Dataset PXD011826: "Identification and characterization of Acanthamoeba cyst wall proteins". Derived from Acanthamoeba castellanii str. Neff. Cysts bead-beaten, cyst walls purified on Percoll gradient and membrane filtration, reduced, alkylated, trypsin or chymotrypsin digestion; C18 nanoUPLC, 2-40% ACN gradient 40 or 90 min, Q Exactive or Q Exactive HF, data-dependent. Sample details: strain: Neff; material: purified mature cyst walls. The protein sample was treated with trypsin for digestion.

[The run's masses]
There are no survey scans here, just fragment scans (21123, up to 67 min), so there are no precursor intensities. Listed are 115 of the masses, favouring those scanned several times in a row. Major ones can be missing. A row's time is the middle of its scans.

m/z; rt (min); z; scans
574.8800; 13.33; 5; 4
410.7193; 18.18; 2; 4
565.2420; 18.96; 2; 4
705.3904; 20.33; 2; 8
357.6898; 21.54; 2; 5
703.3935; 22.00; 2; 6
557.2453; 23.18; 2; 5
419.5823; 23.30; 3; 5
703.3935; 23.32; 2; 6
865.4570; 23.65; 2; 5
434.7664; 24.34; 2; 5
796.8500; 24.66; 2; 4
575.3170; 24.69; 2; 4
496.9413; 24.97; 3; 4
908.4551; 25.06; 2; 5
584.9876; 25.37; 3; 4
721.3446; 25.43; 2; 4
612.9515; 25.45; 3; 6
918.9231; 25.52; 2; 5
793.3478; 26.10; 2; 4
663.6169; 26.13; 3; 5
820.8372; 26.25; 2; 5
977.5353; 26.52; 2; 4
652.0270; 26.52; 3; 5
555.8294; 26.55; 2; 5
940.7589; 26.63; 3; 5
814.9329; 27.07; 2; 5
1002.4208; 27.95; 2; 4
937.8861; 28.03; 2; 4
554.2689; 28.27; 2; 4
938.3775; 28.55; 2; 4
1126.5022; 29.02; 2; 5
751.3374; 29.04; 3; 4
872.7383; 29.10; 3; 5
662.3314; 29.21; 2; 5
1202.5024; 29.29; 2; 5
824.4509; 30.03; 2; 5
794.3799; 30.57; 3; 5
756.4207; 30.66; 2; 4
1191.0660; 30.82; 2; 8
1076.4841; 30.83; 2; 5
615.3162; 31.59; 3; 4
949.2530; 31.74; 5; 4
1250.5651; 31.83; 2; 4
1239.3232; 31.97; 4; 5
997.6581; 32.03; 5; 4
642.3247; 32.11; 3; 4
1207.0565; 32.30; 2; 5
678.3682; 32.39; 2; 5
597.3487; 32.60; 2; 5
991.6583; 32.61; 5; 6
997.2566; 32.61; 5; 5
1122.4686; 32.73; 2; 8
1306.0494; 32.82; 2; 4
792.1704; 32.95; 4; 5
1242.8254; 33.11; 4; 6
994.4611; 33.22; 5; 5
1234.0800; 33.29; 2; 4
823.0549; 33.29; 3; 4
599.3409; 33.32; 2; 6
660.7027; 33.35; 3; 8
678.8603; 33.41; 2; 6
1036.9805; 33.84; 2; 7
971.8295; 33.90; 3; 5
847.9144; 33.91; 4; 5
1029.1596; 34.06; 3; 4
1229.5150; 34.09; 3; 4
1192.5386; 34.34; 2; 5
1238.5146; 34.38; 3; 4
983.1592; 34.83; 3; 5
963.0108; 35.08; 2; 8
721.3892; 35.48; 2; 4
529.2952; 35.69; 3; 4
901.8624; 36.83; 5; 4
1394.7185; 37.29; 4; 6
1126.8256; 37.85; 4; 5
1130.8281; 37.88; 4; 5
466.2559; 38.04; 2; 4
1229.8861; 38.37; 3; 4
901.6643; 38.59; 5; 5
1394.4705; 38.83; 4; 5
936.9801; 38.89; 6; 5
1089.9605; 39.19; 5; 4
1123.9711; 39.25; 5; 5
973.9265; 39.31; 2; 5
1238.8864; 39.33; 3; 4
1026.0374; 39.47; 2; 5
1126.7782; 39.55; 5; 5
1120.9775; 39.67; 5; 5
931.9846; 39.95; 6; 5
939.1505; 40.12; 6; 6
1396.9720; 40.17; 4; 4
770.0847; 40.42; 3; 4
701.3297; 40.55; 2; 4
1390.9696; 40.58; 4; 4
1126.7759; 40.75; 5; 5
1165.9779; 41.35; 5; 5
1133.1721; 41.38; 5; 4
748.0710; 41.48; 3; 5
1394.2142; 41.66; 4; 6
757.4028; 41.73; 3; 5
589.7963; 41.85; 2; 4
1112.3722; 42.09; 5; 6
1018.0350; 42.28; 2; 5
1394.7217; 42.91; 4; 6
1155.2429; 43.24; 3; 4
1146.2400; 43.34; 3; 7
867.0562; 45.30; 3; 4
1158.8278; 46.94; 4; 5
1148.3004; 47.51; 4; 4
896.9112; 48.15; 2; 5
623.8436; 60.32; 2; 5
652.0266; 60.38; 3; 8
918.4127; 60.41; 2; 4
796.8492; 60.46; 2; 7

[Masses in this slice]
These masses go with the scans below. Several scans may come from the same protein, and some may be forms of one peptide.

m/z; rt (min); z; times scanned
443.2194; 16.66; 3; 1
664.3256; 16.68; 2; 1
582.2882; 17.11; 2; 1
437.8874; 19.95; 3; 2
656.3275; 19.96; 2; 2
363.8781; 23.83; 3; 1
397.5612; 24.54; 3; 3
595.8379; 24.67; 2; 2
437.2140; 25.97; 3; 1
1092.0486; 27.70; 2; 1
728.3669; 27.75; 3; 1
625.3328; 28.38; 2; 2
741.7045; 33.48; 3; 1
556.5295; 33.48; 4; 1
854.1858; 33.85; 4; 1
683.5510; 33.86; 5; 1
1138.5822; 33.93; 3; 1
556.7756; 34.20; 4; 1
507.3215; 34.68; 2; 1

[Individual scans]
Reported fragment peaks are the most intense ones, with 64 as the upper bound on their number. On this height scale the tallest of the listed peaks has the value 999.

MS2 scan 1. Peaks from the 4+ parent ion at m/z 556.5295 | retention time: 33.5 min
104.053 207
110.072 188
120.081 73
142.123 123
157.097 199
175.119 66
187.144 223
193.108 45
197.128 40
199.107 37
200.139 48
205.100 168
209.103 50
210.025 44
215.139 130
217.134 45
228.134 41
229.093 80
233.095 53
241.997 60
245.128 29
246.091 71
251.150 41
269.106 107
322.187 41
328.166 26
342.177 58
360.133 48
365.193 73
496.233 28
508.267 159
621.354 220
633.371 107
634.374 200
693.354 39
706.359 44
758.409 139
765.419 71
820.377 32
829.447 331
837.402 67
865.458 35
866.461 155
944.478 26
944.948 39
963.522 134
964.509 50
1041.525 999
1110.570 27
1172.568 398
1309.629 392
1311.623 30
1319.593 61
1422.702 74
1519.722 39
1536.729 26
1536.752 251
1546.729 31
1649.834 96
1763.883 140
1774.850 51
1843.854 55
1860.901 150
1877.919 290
Peak assignments:
1041.525: y8
1172.568: y9
1309.629: y10
829.447: y6
1877.919: y15
1536.752: y12
187.144: a2
621.354: y4
104.053: imm M
110.072: imm H
205.100: int. TM-28
508.267: y3
1860.901: y15-17
1763.883: y14
758.409: y5
215.139: b2
269.106: int. HM
1649.834: y13
229.093: int. NN
1422.702: y11
120.081: imm F
365.193: int. NIH
246.091: int. MN
175.119: y1
342.177: int. NNI
233.095: int. TM
209.103: int. AH
200.139: int. NI-28
360.133: int. MNN
322.187: y2
228.134: int. NI
251.150: int. IH
197.128: b2-18
1519.722: y12-17
496.233: int. NIHM
328.166: b3-18
944.478: y7
Match: ITMNNINIHMPDAHLWFR
Match probability: 99%
Alternatives: nothing close

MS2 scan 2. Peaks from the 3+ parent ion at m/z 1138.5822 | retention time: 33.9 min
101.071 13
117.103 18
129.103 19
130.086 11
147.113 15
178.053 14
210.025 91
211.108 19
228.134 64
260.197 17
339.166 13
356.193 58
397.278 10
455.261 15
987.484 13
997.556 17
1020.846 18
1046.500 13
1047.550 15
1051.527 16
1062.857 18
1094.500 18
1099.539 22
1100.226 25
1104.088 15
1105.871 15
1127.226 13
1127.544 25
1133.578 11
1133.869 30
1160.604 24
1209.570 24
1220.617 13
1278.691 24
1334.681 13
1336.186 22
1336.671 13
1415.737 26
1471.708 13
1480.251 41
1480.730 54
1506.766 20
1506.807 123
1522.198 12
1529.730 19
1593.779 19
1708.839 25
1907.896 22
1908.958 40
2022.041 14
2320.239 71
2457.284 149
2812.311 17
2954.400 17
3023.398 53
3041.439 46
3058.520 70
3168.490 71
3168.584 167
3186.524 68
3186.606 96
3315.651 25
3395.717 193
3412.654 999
Peak assignments:
3168.584: y27-18
2457.284: y21
1506.807: y12
3186.606: y27
2320.239: y20
3058.520: y26
228.134: b2
356.193: b3
3023.398: b26-18
3041.439: b26
1480.251: y25^2+
1908.958: y16
1415.737: y24^2+
1708.839: y14
1278.691: y22^2+
1160.604: y20^2+
1907.896: b17
211.108: b2-17
1593.779: y27^2+
129.103: y1-18
1094.500: b9
997.556: y8
2954.400: b25
260.197: y2
455.261: b4
147.113: y1
2022.041: y17
101.071: imm Q
1471.708: y25-17^2+
1220.617: y21-17^2+
339.166: b3-17
130.086: y1-17
Match: VQQVEC[Carbamidomethyl]NVHNLALSLSDTRHDFLYNSLLK
Match probability: 99%
Alternatives: nothing close

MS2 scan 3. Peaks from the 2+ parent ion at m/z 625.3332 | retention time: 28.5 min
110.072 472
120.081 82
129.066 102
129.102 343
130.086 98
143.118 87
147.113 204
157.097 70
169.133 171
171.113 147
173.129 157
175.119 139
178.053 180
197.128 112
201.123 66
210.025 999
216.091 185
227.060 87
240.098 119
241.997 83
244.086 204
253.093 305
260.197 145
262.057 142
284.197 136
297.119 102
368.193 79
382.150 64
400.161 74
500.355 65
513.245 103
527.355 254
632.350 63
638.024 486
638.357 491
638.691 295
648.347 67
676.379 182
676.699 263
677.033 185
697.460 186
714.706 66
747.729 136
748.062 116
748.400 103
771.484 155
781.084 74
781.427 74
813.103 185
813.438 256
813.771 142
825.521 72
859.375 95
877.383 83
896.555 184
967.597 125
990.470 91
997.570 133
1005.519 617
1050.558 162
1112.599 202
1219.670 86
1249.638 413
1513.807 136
Against scan 2, this peptide measures about 2164.07 Da lighter. The peaks in common include that scan's y1, y2 and y8. Moved by the same mass: scan 2's b26 to 877.383 (b7 here).
Peak assignments:
110.072: imm H
129.102: y1-18
253.093: b2
147.113: y1
1112.599: y9
260.197: y2
997.570: y8
513.245: b4
130.086: y1-17
859.375: b7-18
990.470: b8
877.383: b7
120.081: imm F
400.161: b3
382.150: b3-18
Match: HDFLYNSLLK
Match probability: 99%
Alternatives: nothing close

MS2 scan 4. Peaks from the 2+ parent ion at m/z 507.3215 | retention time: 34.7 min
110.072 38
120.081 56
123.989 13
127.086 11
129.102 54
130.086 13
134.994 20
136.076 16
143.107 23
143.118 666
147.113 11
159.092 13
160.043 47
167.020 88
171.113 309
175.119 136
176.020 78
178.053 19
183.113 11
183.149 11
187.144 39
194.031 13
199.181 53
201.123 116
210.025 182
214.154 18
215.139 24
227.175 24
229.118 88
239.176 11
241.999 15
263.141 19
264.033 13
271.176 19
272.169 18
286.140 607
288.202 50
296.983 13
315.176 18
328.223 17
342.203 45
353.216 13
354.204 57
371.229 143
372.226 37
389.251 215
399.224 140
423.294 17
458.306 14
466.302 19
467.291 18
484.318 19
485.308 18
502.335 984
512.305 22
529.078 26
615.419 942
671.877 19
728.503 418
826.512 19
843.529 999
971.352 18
Peak assignments:
843.529: y7
502.335: y4
615.419: y5
143.118: a2
286.140: b3
728.503: y6
171.113: b2
389.251: y3
371.229: a4
399.224: b4
175.119: y1
201.123: int. LD-28
229.118: int. LD
199.181: int. LI-28
288.202: y2
342.203: int. LDL
187.144: int. IT-28
372.226: y3-17
215.139: int. IT
227.175: int. LI
512.305: b5
271.176: y2-17
485.308: y4-17
328.223: int. IIT
Match: GLDLIITLR
Match probability: 99%
Alternatives: nothing close

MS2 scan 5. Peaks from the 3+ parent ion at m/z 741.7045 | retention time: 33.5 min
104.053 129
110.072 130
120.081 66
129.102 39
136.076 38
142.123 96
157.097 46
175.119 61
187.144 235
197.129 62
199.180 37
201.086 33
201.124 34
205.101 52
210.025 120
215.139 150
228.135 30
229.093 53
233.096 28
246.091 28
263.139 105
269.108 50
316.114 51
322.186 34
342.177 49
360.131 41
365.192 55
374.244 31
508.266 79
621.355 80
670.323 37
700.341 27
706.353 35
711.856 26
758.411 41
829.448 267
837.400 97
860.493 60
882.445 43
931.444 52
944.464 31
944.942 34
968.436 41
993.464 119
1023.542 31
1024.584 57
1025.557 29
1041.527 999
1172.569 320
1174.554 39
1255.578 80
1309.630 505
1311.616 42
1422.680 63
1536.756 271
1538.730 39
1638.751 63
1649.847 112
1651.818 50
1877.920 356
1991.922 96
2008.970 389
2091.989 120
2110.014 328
Same neutral mass as scan 1, at another charge and at about the same time. Recurring here: scan 1's y5, y6, y8, y9, y10, y12, y13 and y15.
Peak assignments:
1041.527: y8
1309.630: y10
2008.970: y16
1877.920: y15
2110.014: y17
1172.569: y9
1536.756: y12
829.448: y6
187.144: a2
215.139: b2
110.072: imm H
104.053: imm M
2091.989: y17-18
1649.847: y13
1991.922: y16-17
621.355: y4
508.266: y3
120.081: imm F
197.129: b2-18
175.119: y1
365.192: int. NIH
229.093: int. NN
205.101: int. TM-28
269.108: int. HM
342.177: int. NNI
882.445: y14^2+
758.411: y5
360.131: int. MNN
670.323: b6-17
322.186: y2
228.135: int. NI
246.091: int. MN
233.096: int. TM
711.856: y11^2+
Match: ITMNNINIHMPDAHLWFR
Match probability: 99%
Alternatives: nothing close

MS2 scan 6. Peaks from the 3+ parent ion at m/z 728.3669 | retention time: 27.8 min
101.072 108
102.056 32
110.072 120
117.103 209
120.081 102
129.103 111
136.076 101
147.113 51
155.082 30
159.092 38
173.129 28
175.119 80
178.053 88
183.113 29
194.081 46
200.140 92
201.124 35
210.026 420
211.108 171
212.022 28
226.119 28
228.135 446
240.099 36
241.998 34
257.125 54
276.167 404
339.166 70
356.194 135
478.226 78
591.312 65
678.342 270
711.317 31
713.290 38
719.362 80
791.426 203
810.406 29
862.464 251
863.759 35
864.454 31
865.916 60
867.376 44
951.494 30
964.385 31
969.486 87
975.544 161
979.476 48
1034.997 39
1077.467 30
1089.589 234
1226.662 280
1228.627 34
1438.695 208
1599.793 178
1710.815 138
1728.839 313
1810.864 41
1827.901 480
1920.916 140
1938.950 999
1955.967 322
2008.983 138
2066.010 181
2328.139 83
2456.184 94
Relative to scan 2, the neutral mass is about 1230.65 Da lighter. Recurring here: scan 2's b2 and b3. Shifted by that mass: that scan's y12 to 276.167 (y2 here), y20 to 1089.589 (y10 here), y21 to 1226.662 (y11 here), y26 to 1827.901 (y16 here), y27 to 1955.967 (y17 here).
Peak assignments:
1938.950: y17-17
1827.901: y16
228.135: b2
276.167: y2
1955.967: y17
1728.839: y15
1226.662: y11
678.342: y6
862.464: y8
1089.589: y10
791.426: y7
2066.010: y18-18
1599.793: y14
211.108: b2-17
975.544: y9
1710.815: y15-18
2008.983: b18
356.194: b3
110.072: imm H
101.072: imm Q
200.140: a2
969.486: y17-18^2+
175.119: y1
478.226: y4
339.166: b3-17
591.312: y5
257.125: int. QQ
1810.864: y16-17
201.124: int. LS
102.056: imm E
183.113: int. LS-18
173.129: int. LS-28
Match: VQQVEC[Carbamidomethyl]NVHNLALSLSDTR
Match probability: 99%
Alternatives: nothing close

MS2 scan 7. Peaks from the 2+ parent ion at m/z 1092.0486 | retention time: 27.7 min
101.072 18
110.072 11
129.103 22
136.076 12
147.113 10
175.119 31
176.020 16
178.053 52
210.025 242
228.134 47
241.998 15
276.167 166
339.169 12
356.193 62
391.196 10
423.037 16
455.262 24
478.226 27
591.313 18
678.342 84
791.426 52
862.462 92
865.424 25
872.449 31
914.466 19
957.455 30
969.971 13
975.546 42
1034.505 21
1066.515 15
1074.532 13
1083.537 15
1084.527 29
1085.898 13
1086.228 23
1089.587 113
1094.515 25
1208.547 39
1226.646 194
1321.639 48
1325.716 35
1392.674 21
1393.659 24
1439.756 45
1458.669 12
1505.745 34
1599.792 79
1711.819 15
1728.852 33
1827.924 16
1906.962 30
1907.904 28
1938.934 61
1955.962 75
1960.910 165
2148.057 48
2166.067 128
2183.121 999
The same neutral mass as scan 6, at another charge and at about the same time. The peaks in common include scan 6's y8, y9, y10, y11, y14, y15, y16 and y17.
Peak assignments:
1226.646: y11
276.167: y2
1089.587: y10
862.462: y8
678.342: y6
1599.792: y14
1955.962: y17
356.193: b3
1938.934: y17-17
791.426: y7
1321.639: b11
228.134: b2
1439.756: y13
975.546: y9
1208.547: b10
1325.716: y12
1505.745: b13
1728.852: y15
175.119: y1
957.455: b8
1907.904: b17
478.226: y4
1094.515: b9
455.262: b4
1392.674: b12
914.466: y16^2+
101.072: imm Q
591.313: y5
1827.924: y16
1066.515: a9
1711.819: y15-17
1083.537: p-17^2+
969.971: y17-17^2+
339.169: b3-17
110.072: imm H
391.196: y3
Match: VQQVEC[Carbamidomethyl]NVHNLALSLSDTR
Match probability: 99%
Alternatives: nothing close

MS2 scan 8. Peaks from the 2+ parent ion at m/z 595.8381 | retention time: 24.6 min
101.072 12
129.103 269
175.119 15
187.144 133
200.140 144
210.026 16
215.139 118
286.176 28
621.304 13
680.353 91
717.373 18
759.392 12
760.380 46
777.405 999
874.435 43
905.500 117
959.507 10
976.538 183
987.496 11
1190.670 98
Peak assignments:
777.405: y6
976.538: y8
200.140: int. AK
187.144: a2
215.139: b2
905.500: y7
1190.670: p
680.353: y5
760.380: y6-17
286.176: b3
175.119: y1
959.507: y8-17
Match: TLAKPPNFFR
Match probability: 99%
Alternatives: nothing close

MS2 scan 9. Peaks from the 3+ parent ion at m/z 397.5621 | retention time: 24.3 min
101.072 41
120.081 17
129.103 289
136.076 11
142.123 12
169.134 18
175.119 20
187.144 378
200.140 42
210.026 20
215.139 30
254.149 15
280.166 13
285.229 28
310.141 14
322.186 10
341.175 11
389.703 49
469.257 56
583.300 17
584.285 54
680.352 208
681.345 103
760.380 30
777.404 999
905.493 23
The same neutral mass as scan 8, at another charge and at about the same time. Shared peaks include scan 8's b2, y1, y5, y6 and y7.
Peak assignments:
777.404: y6
187.144: a2
680.352: y5
469.257: y3
200.140: int. AK
760.380: y6-17
215.139: b2
905.493: y7
175.119: y1
120.081: imm F
583.300: y4
322.186: y2
Match: TLAKPPNFFR
Match probability: 99%
Alternatives: nothing close

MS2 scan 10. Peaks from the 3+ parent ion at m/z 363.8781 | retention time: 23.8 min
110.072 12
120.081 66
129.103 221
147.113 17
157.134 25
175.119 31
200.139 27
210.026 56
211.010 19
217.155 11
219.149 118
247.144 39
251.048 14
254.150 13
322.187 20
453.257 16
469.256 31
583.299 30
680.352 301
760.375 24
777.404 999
Compared with scan 8, the neutral mass is about 101.05 Da lighter. The peaks in common include scan 8's y1, y5 and y6.
Peak assignments:
777.404: y6
680.352: y5
120.081: imm F
469.256: y3
175.119: y1
583.299: y4
200.139: int. AK
157.134: a2
760.375: y6-17
322.187: y2
453.257: y7^2+
Match: LAKPPNFFR
Match probability: 99%
Alternatives: nothing close

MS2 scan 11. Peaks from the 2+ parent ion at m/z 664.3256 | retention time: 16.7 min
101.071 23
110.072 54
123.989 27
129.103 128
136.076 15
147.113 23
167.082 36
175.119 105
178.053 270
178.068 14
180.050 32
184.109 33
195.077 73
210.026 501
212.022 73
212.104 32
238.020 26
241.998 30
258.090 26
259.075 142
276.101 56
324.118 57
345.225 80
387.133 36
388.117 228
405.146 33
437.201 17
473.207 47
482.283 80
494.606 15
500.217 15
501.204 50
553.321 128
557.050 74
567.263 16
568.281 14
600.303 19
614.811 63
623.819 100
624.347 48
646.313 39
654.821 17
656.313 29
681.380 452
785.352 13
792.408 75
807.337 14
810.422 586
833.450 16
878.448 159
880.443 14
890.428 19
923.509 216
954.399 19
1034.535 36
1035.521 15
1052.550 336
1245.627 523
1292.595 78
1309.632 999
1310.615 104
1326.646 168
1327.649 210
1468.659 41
Peak assignments:
810.422: y8
681.380: y7
1052.550: y10
388.117: b3-17
923.509: y9
1327.649: p
259.075: b2-17
553.321: y5
175.119: y1
345.225: y3
482.283: y4
792.408: y8-18
276.101: b2
110.072: imm H
501.204: b4-17
1034.535: y10-18
387.133: b3-18
405.146: b3
212.104: b2-64
258.090: b2-18
101.071: a1
1035.521: y10-17
500.217: b4-18
Match: QM[Oxidation]EIEGAAHGLR
Match probability: 99%
Alternatives: nothing close

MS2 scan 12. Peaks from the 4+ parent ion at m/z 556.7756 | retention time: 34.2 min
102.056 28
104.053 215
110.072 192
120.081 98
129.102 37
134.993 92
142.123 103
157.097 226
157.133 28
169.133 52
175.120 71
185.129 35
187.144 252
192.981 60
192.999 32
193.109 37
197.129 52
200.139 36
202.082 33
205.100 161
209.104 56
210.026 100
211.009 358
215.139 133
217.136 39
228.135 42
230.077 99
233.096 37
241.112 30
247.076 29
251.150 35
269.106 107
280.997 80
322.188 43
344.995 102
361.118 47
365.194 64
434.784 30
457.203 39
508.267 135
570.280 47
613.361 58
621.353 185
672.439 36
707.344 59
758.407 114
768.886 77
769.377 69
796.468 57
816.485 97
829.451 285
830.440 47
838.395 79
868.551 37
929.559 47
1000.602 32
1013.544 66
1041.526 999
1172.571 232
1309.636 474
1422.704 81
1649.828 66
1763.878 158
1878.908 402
Peak assignments:
1041.526: y8
1309.636: y10
1878.908: y15
829.451: y6
187.144: a2
1172.571: y9
104.053: imm M
110.072: imm H
621.353: y4
205.100: int. TM-28
1763.878: y14
508.267: y3
215.139: b2
758.407: y5
269.106: int. HM
230.077: int. N[Deamidated]N
120.081: imm F
1422.704: y11
768.886: y12^2+
175.120: y1
1649.828: y13
365.194: int. NIH
209.104: int. AH
197.129: b2-18
361.118: int. MN[Deamidated]N
322.188: y2
228.135: int. NI
457.203: int. N[Deamidated]NIN
233.096: int. TM
200.139: int. NI-28
251.150: int. IH
202.082: int. N[Deamidated]N-28
241.112: int. HM-28
247.076: int. MN[Deamidated]
Match: ITMN[Deamidated]NINIHMPDAHLWFR
Match probability: 40%
Alternatives: ITMNN[Deamidated]INIHMPDAHLWFR, 30%; ITMNNIN[Deamidated]IHMPDAHLWFR, 20%

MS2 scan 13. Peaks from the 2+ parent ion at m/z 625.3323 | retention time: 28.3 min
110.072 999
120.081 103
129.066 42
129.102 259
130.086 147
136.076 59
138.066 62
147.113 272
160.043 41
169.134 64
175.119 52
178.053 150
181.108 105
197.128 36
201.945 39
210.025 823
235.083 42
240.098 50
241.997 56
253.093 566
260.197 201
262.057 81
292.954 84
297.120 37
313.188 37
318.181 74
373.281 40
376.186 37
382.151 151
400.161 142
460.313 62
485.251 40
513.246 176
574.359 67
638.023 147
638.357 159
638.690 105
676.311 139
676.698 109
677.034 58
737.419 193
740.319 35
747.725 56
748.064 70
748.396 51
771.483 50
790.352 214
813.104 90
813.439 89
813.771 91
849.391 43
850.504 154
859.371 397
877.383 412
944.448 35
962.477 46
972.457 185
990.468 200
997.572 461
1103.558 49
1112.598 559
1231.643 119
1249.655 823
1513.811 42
Same precursor as scan 3 and at about the same time. Recurring here: scan 3's b3, b4, b7, b8, y1, y2, y8 and y9.
Peak assignments:
110.072: imm H
1249.655: p
253.093: b2
1112.598: y9
997.572: y8
877.383: b7
859.371: b7-18
147.113: y1
129.102: y1-18
790.352: b6
260.197: y2
990.468: b8
737.419: y6
972.457: b8-18
513.246: b4
850.504: y7
382.151: b3-18
130.086: y1-17
400.161: b3
676.311: b5
120.081: imm F
574.359: y5
460.313: y4
136.076: imm Y
1103.558: b9
962.477: a8
849.391: a7
235.083: b2-18
485.251: a4
373.281: y3
376.186: int. DFL
Match: HDFLYNSLLK
Match probability: 99%
Alternatives: nothing close

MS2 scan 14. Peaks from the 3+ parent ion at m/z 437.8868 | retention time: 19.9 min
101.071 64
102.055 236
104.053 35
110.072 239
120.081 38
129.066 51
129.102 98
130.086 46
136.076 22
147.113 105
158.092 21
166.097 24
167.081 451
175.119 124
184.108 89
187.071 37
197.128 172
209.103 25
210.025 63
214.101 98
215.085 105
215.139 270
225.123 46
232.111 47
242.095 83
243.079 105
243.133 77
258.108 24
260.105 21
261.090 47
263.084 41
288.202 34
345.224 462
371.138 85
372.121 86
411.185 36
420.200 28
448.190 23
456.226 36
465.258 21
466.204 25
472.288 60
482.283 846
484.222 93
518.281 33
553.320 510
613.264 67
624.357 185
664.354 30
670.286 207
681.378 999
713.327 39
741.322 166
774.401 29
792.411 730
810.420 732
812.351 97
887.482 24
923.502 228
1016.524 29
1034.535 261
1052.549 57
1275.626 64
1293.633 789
Relative to scan 11, the neutral mass is about 16.00 Da lighter. Recurring here: scan 11's y1, y3, y4, y5, y7, y8, y9 and y10. Shifted by that mass: scan 11's b2 to 260.105.
Peak assignments:
681.378: y7
482.283: y4
810.420: y8
792.411: y8-18
553.320: y5
345.224: y3
215.139: int. EI-28
1034.535: y10-18
110.072: imm H
102.055: imm E
923.502: y9
670.286: b6-18
624.357: y6
741.322: b7-18
175.119: y1
243.079: b2-17
484.222: b9^2+
372.121: b3-17
371.138: b3-18
242.095: b2-18
243.133: int. EI
613.264: b5-18
101.071: a1
1052.549: y10
129.066: int. GA
261.090: int. ME
232.111: a2
225.123: int. EI-18
187.071: int. EG
104.053: imm M
288.202: y2
664.354: y7-17
209.103: int. AH
258.108: int. EGA
465.258: y4-17
158.092: y1-17
260.105: b2
Match: QMEIEGAAHGLR
Match probability: 99%
Alternatives: nothing close

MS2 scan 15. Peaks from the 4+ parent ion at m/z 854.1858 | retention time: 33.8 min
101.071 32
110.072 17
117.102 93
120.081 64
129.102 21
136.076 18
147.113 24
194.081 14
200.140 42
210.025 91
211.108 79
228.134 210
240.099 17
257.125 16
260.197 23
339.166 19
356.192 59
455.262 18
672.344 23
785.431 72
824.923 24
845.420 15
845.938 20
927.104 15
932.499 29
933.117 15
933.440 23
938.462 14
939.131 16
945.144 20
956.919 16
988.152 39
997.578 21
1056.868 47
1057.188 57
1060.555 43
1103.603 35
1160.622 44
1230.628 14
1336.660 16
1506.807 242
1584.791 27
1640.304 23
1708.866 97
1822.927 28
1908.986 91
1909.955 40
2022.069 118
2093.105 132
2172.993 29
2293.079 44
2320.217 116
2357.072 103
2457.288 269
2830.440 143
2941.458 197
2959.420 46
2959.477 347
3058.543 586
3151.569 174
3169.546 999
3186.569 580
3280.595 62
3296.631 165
The same neutral mass as scan 2, in a different charge state and at about the same time. Shared peaks include scan 2's y12, y14, y16, y17, y20, y20^2+, y21 and y26.
Peak assignments:
3058.543: y26
2959.477: y25
2457.288: y21
1506.807: y12
228.134: b2
2941.458: y25-18
3296.631: y28-18
2830.440: y24
2093.105: y18
2022.069: y17
2320.217: y20
1708.866: y14
1908.986: y16
211.108: b2-17
120.081: imm F
356.192: b3
1160.622: y20^2+
200.140: a2
1103.603: y19^2+
101.071: imm Q
1584.791: y27-18^2+
147.113: y1
260.197: y2
129.102: y1-18
997.578: y8
845.938: y14-18^2+
339.166: b3-17
455.262: b4
136.076: imm Y
110.072: imm H
257.125: int. QQ
Match: VQQVEC[Carbamidomethyl]NVHNLALSLSDTRHDFLYNSLLK
Match probability: 99%
Alternatives: nothing close

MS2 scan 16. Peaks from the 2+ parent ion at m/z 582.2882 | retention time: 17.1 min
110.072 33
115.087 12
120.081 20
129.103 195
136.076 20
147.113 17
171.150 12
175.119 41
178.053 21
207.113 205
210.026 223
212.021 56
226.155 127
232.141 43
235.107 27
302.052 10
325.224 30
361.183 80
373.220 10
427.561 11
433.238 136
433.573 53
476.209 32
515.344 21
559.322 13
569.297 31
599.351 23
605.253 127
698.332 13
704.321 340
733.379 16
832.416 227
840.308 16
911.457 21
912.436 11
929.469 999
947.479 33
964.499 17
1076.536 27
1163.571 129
Peak assignments:
929.469: y8
704.321: y6
832.416: y7
207.113: a2
1163.571: p
605.253: y5
226.155: int. PK
361.183: y3
232.141: y2
175.119: y1
476.209: y4
569.297: int. PKVED
325.224: int. PKV
1076.536: y9
235.107: b2
911.457: y8-18
120.081: imm F
559.322: b5
698.332: int. PKVEDE
912.436: y8-17
Match: SFPKVEDEGR
Match probability: 99%
Alternatives: nothing close

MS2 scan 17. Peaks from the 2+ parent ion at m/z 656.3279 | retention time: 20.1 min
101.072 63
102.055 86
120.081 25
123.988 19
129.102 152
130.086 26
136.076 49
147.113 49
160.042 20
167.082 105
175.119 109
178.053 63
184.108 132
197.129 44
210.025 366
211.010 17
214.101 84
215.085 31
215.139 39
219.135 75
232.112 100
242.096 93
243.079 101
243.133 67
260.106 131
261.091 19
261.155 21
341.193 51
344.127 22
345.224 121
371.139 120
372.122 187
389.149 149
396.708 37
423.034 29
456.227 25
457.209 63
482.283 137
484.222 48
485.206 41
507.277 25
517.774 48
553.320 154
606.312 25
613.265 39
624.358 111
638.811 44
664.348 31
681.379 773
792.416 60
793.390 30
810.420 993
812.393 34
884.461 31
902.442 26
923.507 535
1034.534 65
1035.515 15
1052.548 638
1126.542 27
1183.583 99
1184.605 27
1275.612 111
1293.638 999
Same neutral mass as scan 14, at another charge and at about the same time. Shared peaks include that scan's y3, y4, y5, y6, y7, y8, y9 and y10.
Peak assignments:
810.420: y8
681.379: y7
1052.548: y10
923.507: y9
372.122: b3-17
553.320: y5
389.149: b3
482.283: y4
260.106: b2
345.224: y3
371.139: b3-18
624.358: y6
175.119: y1
243.079: b2-17
232.112: a2
1183.583: y11
242.096: b2-18
102.055: imm E
243.133: int. EI
1034.534: y10-18
101.072: a1
792.416: y8-18
341.193: y7^2+
484.222: b9^2+
517.774: y10-18^2+
485.206: b4-17
613.265: b5-18
215.139: int. EI-28
396.708: y8-18^2+
664.348: y7-17
793.390: y8-17
261.091: int. ME
1035.515: y10-17
Match: QMEIEGAAHGLR
Match probability: 99%
Alternatives: nothing close

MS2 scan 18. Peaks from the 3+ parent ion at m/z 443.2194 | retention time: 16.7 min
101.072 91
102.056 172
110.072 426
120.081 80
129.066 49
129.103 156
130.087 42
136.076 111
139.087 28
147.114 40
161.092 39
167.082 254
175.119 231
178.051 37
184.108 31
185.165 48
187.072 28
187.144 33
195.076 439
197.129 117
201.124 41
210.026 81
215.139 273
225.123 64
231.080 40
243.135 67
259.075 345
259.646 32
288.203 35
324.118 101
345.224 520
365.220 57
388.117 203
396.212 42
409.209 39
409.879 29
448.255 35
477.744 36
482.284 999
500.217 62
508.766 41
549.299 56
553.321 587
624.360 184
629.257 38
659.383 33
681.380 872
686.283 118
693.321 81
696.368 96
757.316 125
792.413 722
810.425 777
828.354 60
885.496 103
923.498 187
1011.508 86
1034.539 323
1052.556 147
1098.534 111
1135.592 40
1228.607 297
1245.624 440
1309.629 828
Same neutral mass as scan 11, in a different charge state and at about the same time. Recurring here: that scan's y1, y3, y4, y5, y7, y8 and y10.
Peak assignments:
482.284: y4
681.380: y7
810.425: y8
792.413: y8-18
553.321: y5
345.224: y3
110.072: imm H
259.075: b2-17
1034.539: y10-18
215.139: int. EI-28
175.119: y1
388.117: b3-17
624.360: y6
102.056: imm E
1052.556: y10
757.316: b7-18
686.283: b6-18
101.072: a1
243.135: int. EI
225.123: int. EI-18
500.217: b4-18
828.354: b8-18
129.066: int. GA
1135.592: y11-64
629.257: b5-18
288.203: y2
187.072: int. EG
Match: QM[Oxidation]EIEGAAHGLR
Match probability: 99%
Alternatives: nothing close

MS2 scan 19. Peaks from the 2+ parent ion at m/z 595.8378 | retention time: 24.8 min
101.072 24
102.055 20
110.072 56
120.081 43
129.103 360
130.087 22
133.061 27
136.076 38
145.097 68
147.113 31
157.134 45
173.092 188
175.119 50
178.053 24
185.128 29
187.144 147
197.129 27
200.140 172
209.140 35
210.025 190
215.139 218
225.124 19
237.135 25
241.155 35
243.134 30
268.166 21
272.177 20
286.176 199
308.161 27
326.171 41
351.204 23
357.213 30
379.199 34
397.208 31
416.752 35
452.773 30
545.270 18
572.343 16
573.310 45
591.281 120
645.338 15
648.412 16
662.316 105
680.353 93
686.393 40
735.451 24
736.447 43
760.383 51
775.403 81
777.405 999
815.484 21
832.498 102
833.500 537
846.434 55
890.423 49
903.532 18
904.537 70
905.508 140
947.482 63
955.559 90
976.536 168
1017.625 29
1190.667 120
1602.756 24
Same precursor as scan 8 and at about the same time. The peaks in common include scan 8's b2, b3, y1, y5, y6, y7 and y8.
Peak assignments:
777.405: y6
215.139: b2
286.176: b3
976.536: y8
187.144: a2
905.508: y7
1190.667: p
680.353: y5
760.383: y6-17
175.119: y1
120.081: imm F
197.129: b2-18
268.166: b3-18
Match: TLAKPPNFFR
Match probability: 99%
Alternatives: nothing close

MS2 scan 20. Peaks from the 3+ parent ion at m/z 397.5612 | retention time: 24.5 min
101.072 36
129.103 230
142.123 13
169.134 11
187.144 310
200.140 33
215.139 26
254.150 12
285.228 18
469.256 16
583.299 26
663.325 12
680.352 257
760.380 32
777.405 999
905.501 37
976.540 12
The same neutral mass as scan 8, in a different charge state and at about the same time. The peaks in common include scan 8's b2, y5, y6, y7 and y8.
Peak assignments:
777.405: y6
187.144: a2
680.352: y5
905.501: y7
200.140: int. AK
760.380: y6-17
583.299: y4
215.139: b2
469.256: y3
976.540: y8
663.325: y5-17
Match: TLAKPPNFFR
Match probability: 99%
Alternatives: nothing close

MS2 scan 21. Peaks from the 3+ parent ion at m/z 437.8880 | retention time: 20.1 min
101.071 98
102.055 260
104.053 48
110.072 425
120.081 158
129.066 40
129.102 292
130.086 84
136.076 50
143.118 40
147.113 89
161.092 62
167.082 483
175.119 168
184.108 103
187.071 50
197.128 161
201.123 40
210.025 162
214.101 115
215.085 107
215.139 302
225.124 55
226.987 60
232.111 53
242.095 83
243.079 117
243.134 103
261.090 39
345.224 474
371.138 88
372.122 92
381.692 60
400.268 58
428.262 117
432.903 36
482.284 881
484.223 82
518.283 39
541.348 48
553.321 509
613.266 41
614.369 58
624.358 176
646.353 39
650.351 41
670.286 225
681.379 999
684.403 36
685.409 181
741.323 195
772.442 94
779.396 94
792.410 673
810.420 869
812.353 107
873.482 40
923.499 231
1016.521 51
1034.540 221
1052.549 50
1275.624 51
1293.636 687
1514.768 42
Same neutral mass as scan 17, in a different charge state and at about the same time. Shared peaks include that scan's y3, y4, y5, y6, y7, y8, y9 and y10.
Peak assignments:
681.379: y7
482.284: y4
810.420: y8
792.410: y8-18
553.321: y5
345.224: y3
110.072: imm H
215.139: int. EI-28
102.055: imm E
923.499: y9
670.286: b6-18
1034.540: y10-18
741.323: b7-18
624.358: y6
175.119: y1
243.079: b2-17
243.134: int. EI
101.071: a1
372.122: b3-17
371.138: b3-18
242.095: b2-18
484.223: b9^2+
225.124: int. EI-18
232.111: a2
1052.549: y10
187.071: int. EG
104.053: imm M
613.266: b5-18
129.066: int. GA
261.090: int. ME
Match: QMEIEGAAHGLR
Match probability: 99%
Alternatives: nothing close

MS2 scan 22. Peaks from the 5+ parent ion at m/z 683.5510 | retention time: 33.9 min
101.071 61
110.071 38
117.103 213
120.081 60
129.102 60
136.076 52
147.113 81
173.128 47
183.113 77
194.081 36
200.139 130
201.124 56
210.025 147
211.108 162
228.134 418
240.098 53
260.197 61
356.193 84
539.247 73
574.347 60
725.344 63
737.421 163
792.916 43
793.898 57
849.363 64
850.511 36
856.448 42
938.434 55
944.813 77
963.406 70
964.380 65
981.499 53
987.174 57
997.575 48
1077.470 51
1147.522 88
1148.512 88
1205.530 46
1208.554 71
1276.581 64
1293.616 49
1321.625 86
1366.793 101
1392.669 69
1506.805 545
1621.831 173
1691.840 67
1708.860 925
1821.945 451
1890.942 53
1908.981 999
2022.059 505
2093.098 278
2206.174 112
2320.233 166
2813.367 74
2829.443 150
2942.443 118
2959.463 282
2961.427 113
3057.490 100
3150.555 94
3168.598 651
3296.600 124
The same neutral mass as scan 15, in a different charge state and at about the same time. Recurring here: scan 15's y8, y12, y14, y16, y17, y18, y20 and y25.
Peak assignments:
1908.981: y16
1708.860: y14
3168.598: y27-18
1506.805: y12
2022.059: y17
1821.945: y15
228.134: b2
2959.463: y25
2093.098: y18
1621.831: y13
2320.233: y20
737.421: y6
211.108: b2-17
200.139: a2
3296.600: y28-18
2942.443: y25-17
2206.174: y19
1321.625: b11
356.193: b3
147.113: y1
183.113: int. LS-18
2813.367: y24-17
539.247: b9-17^2+
1208.554: b10
1392.669: b12
1691.840: y14-17
260.197: y2
101.071: imm Q
574.347: y5
129.102: y1-18
120.081: imm F
987.174: y25^3+
201.124: int. LS
136.076: imm Y
1077.470: b9-17
997.575: y8
173.128: int. LS-28
110.071: imm H
850.511: y7
Match: VQQVEC[Carbamidomethyl]NVHNLALSLSDTRHDFLYNSLLK
Match probability: 99%
Alternatives: nothing close

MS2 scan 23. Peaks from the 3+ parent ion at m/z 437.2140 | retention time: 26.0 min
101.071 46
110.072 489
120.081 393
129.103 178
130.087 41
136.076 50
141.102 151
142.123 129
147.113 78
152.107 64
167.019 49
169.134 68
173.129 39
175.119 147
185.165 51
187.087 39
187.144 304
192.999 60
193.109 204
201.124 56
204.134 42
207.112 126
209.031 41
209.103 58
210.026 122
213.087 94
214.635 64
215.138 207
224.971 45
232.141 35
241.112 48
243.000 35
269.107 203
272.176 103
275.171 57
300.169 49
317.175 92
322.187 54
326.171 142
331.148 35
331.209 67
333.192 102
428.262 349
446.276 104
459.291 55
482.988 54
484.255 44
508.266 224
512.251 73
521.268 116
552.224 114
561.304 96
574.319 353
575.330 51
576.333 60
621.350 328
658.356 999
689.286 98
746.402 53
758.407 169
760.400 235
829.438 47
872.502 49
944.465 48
Compared with scan 1, this peptide measures about 913.47 Da lighter. Recurring here: scan 1's y1, y2, y3, y4, y5, y6 and y7.
Peak assignments:
110.072: imm H
120.081: imm F
621.350: y4
508.266: y3
269.107: b2
758.407: y5
175.119: y1
521.268: y8^2+
552.224: b5
689.286: b6
322.187: y2
944.465: y7
241.112: a2
829.438: y6
Match: HMPDAHLWFR
Match probability: 99%
Alternatives: nothing close

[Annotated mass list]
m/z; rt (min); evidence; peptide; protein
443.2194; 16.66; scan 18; QM[Oxidation]EIEGAAHGLR; HAM1-like N-terminal domain-containing protein (L8H497)
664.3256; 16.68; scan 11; QM[Oxidation]EIEGAAHGLR; HAM1-like N-terminal domain-containing protein (L8H497)
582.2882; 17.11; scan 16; SFPKVEDEGR; HAM1-like N-terminal domain-containing protein (L8H497)
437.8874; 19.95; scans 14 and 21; QMEIEGAAHGLR; HAM1-like N-terminal domain-containing protein (L8H497)
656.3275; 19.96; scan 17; QMEIEGAAHGLR; HAM1-like N-terminal domain-containing protein (L8H497)
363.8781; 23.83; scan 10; LAKPPNFFR; HAM1-like N-terminal domain-containing protein (L8H497)
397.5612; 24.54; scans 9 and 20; TLAKPPNFFR; HAM1-like N-terminal domain-containing protein (L8H497)
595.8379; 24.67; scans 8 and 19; TLAKPPNFFR; HAM1-like N-terminal domain-containing protein (L8H497)
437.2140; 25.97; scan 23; HMPDAHLWFR; HAM1-like N-terminal domain-containing protein (L8H497)
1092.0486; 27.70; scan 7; VQQVEC[Carbamidomethyl]NVHNLALSLSDTR; HAM1-like N-terminal domain-containing protein (L8H497)
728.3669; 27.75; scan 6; VQQVEC[Carbamidomethyl]NVHNLALSLSDTR; HAM1-like N-terminal domain-containing protein (L8H497)
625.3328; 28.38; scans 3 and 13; HDFLYNSLLK; HAM1-like N-terminal domain-containing protein (L8H497)
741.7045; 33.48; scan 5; ITMNNINIHMPDAHLWFR; HAM1-like N-terminal domain-containing protein (L8H497)
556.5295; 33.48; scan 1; ITMNNINIHMPDAHLWFR; HAM1-like N-terminal domain-containing protein (L8H497)
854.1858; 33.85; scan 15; VQQVEC[Carbamidomethyl]NVHNLALSLSDTRHDFLYNSLLK; HAM1-like N-terminal domain-containing protein (L8H497)
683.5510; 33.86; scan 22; VQQVEC[Carbamidomethyl]NVHNLALSLSDTRHDFLYNSLLK; HAM1-like N-terminal domain-containing protein (L8H497)
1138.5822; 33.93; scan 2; VQQVEC[Carbamidomethyl]NVHNLALSLSDTRHDFLYNSLLK; HAM1-like N-terminal domain-containing protein (L8H497)
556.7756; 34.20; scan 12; ITMN[Deamidated]NINIHMPDAHLWFR (uncertain); HAM1-like N-terminal domain-containing protein (L8H497)
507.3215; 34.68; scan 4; GLDLIITLR; HAM1-like N-terminal domain-containing protein (L8H497)

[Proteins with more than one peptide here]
- Scans 1, 2, 3, 4, 5, 6, 7, 8, 9, 10, 11, 12, 13, 14, 15, 16, 17, 18, 19, 20, 21, 22 and 23: 10 peptides of HAM1-like N-terminal domain-containing protein (ACA1_113500, L8H497). These scans cover residues 526-555, 558-567 and 576-623 of its 685 residues.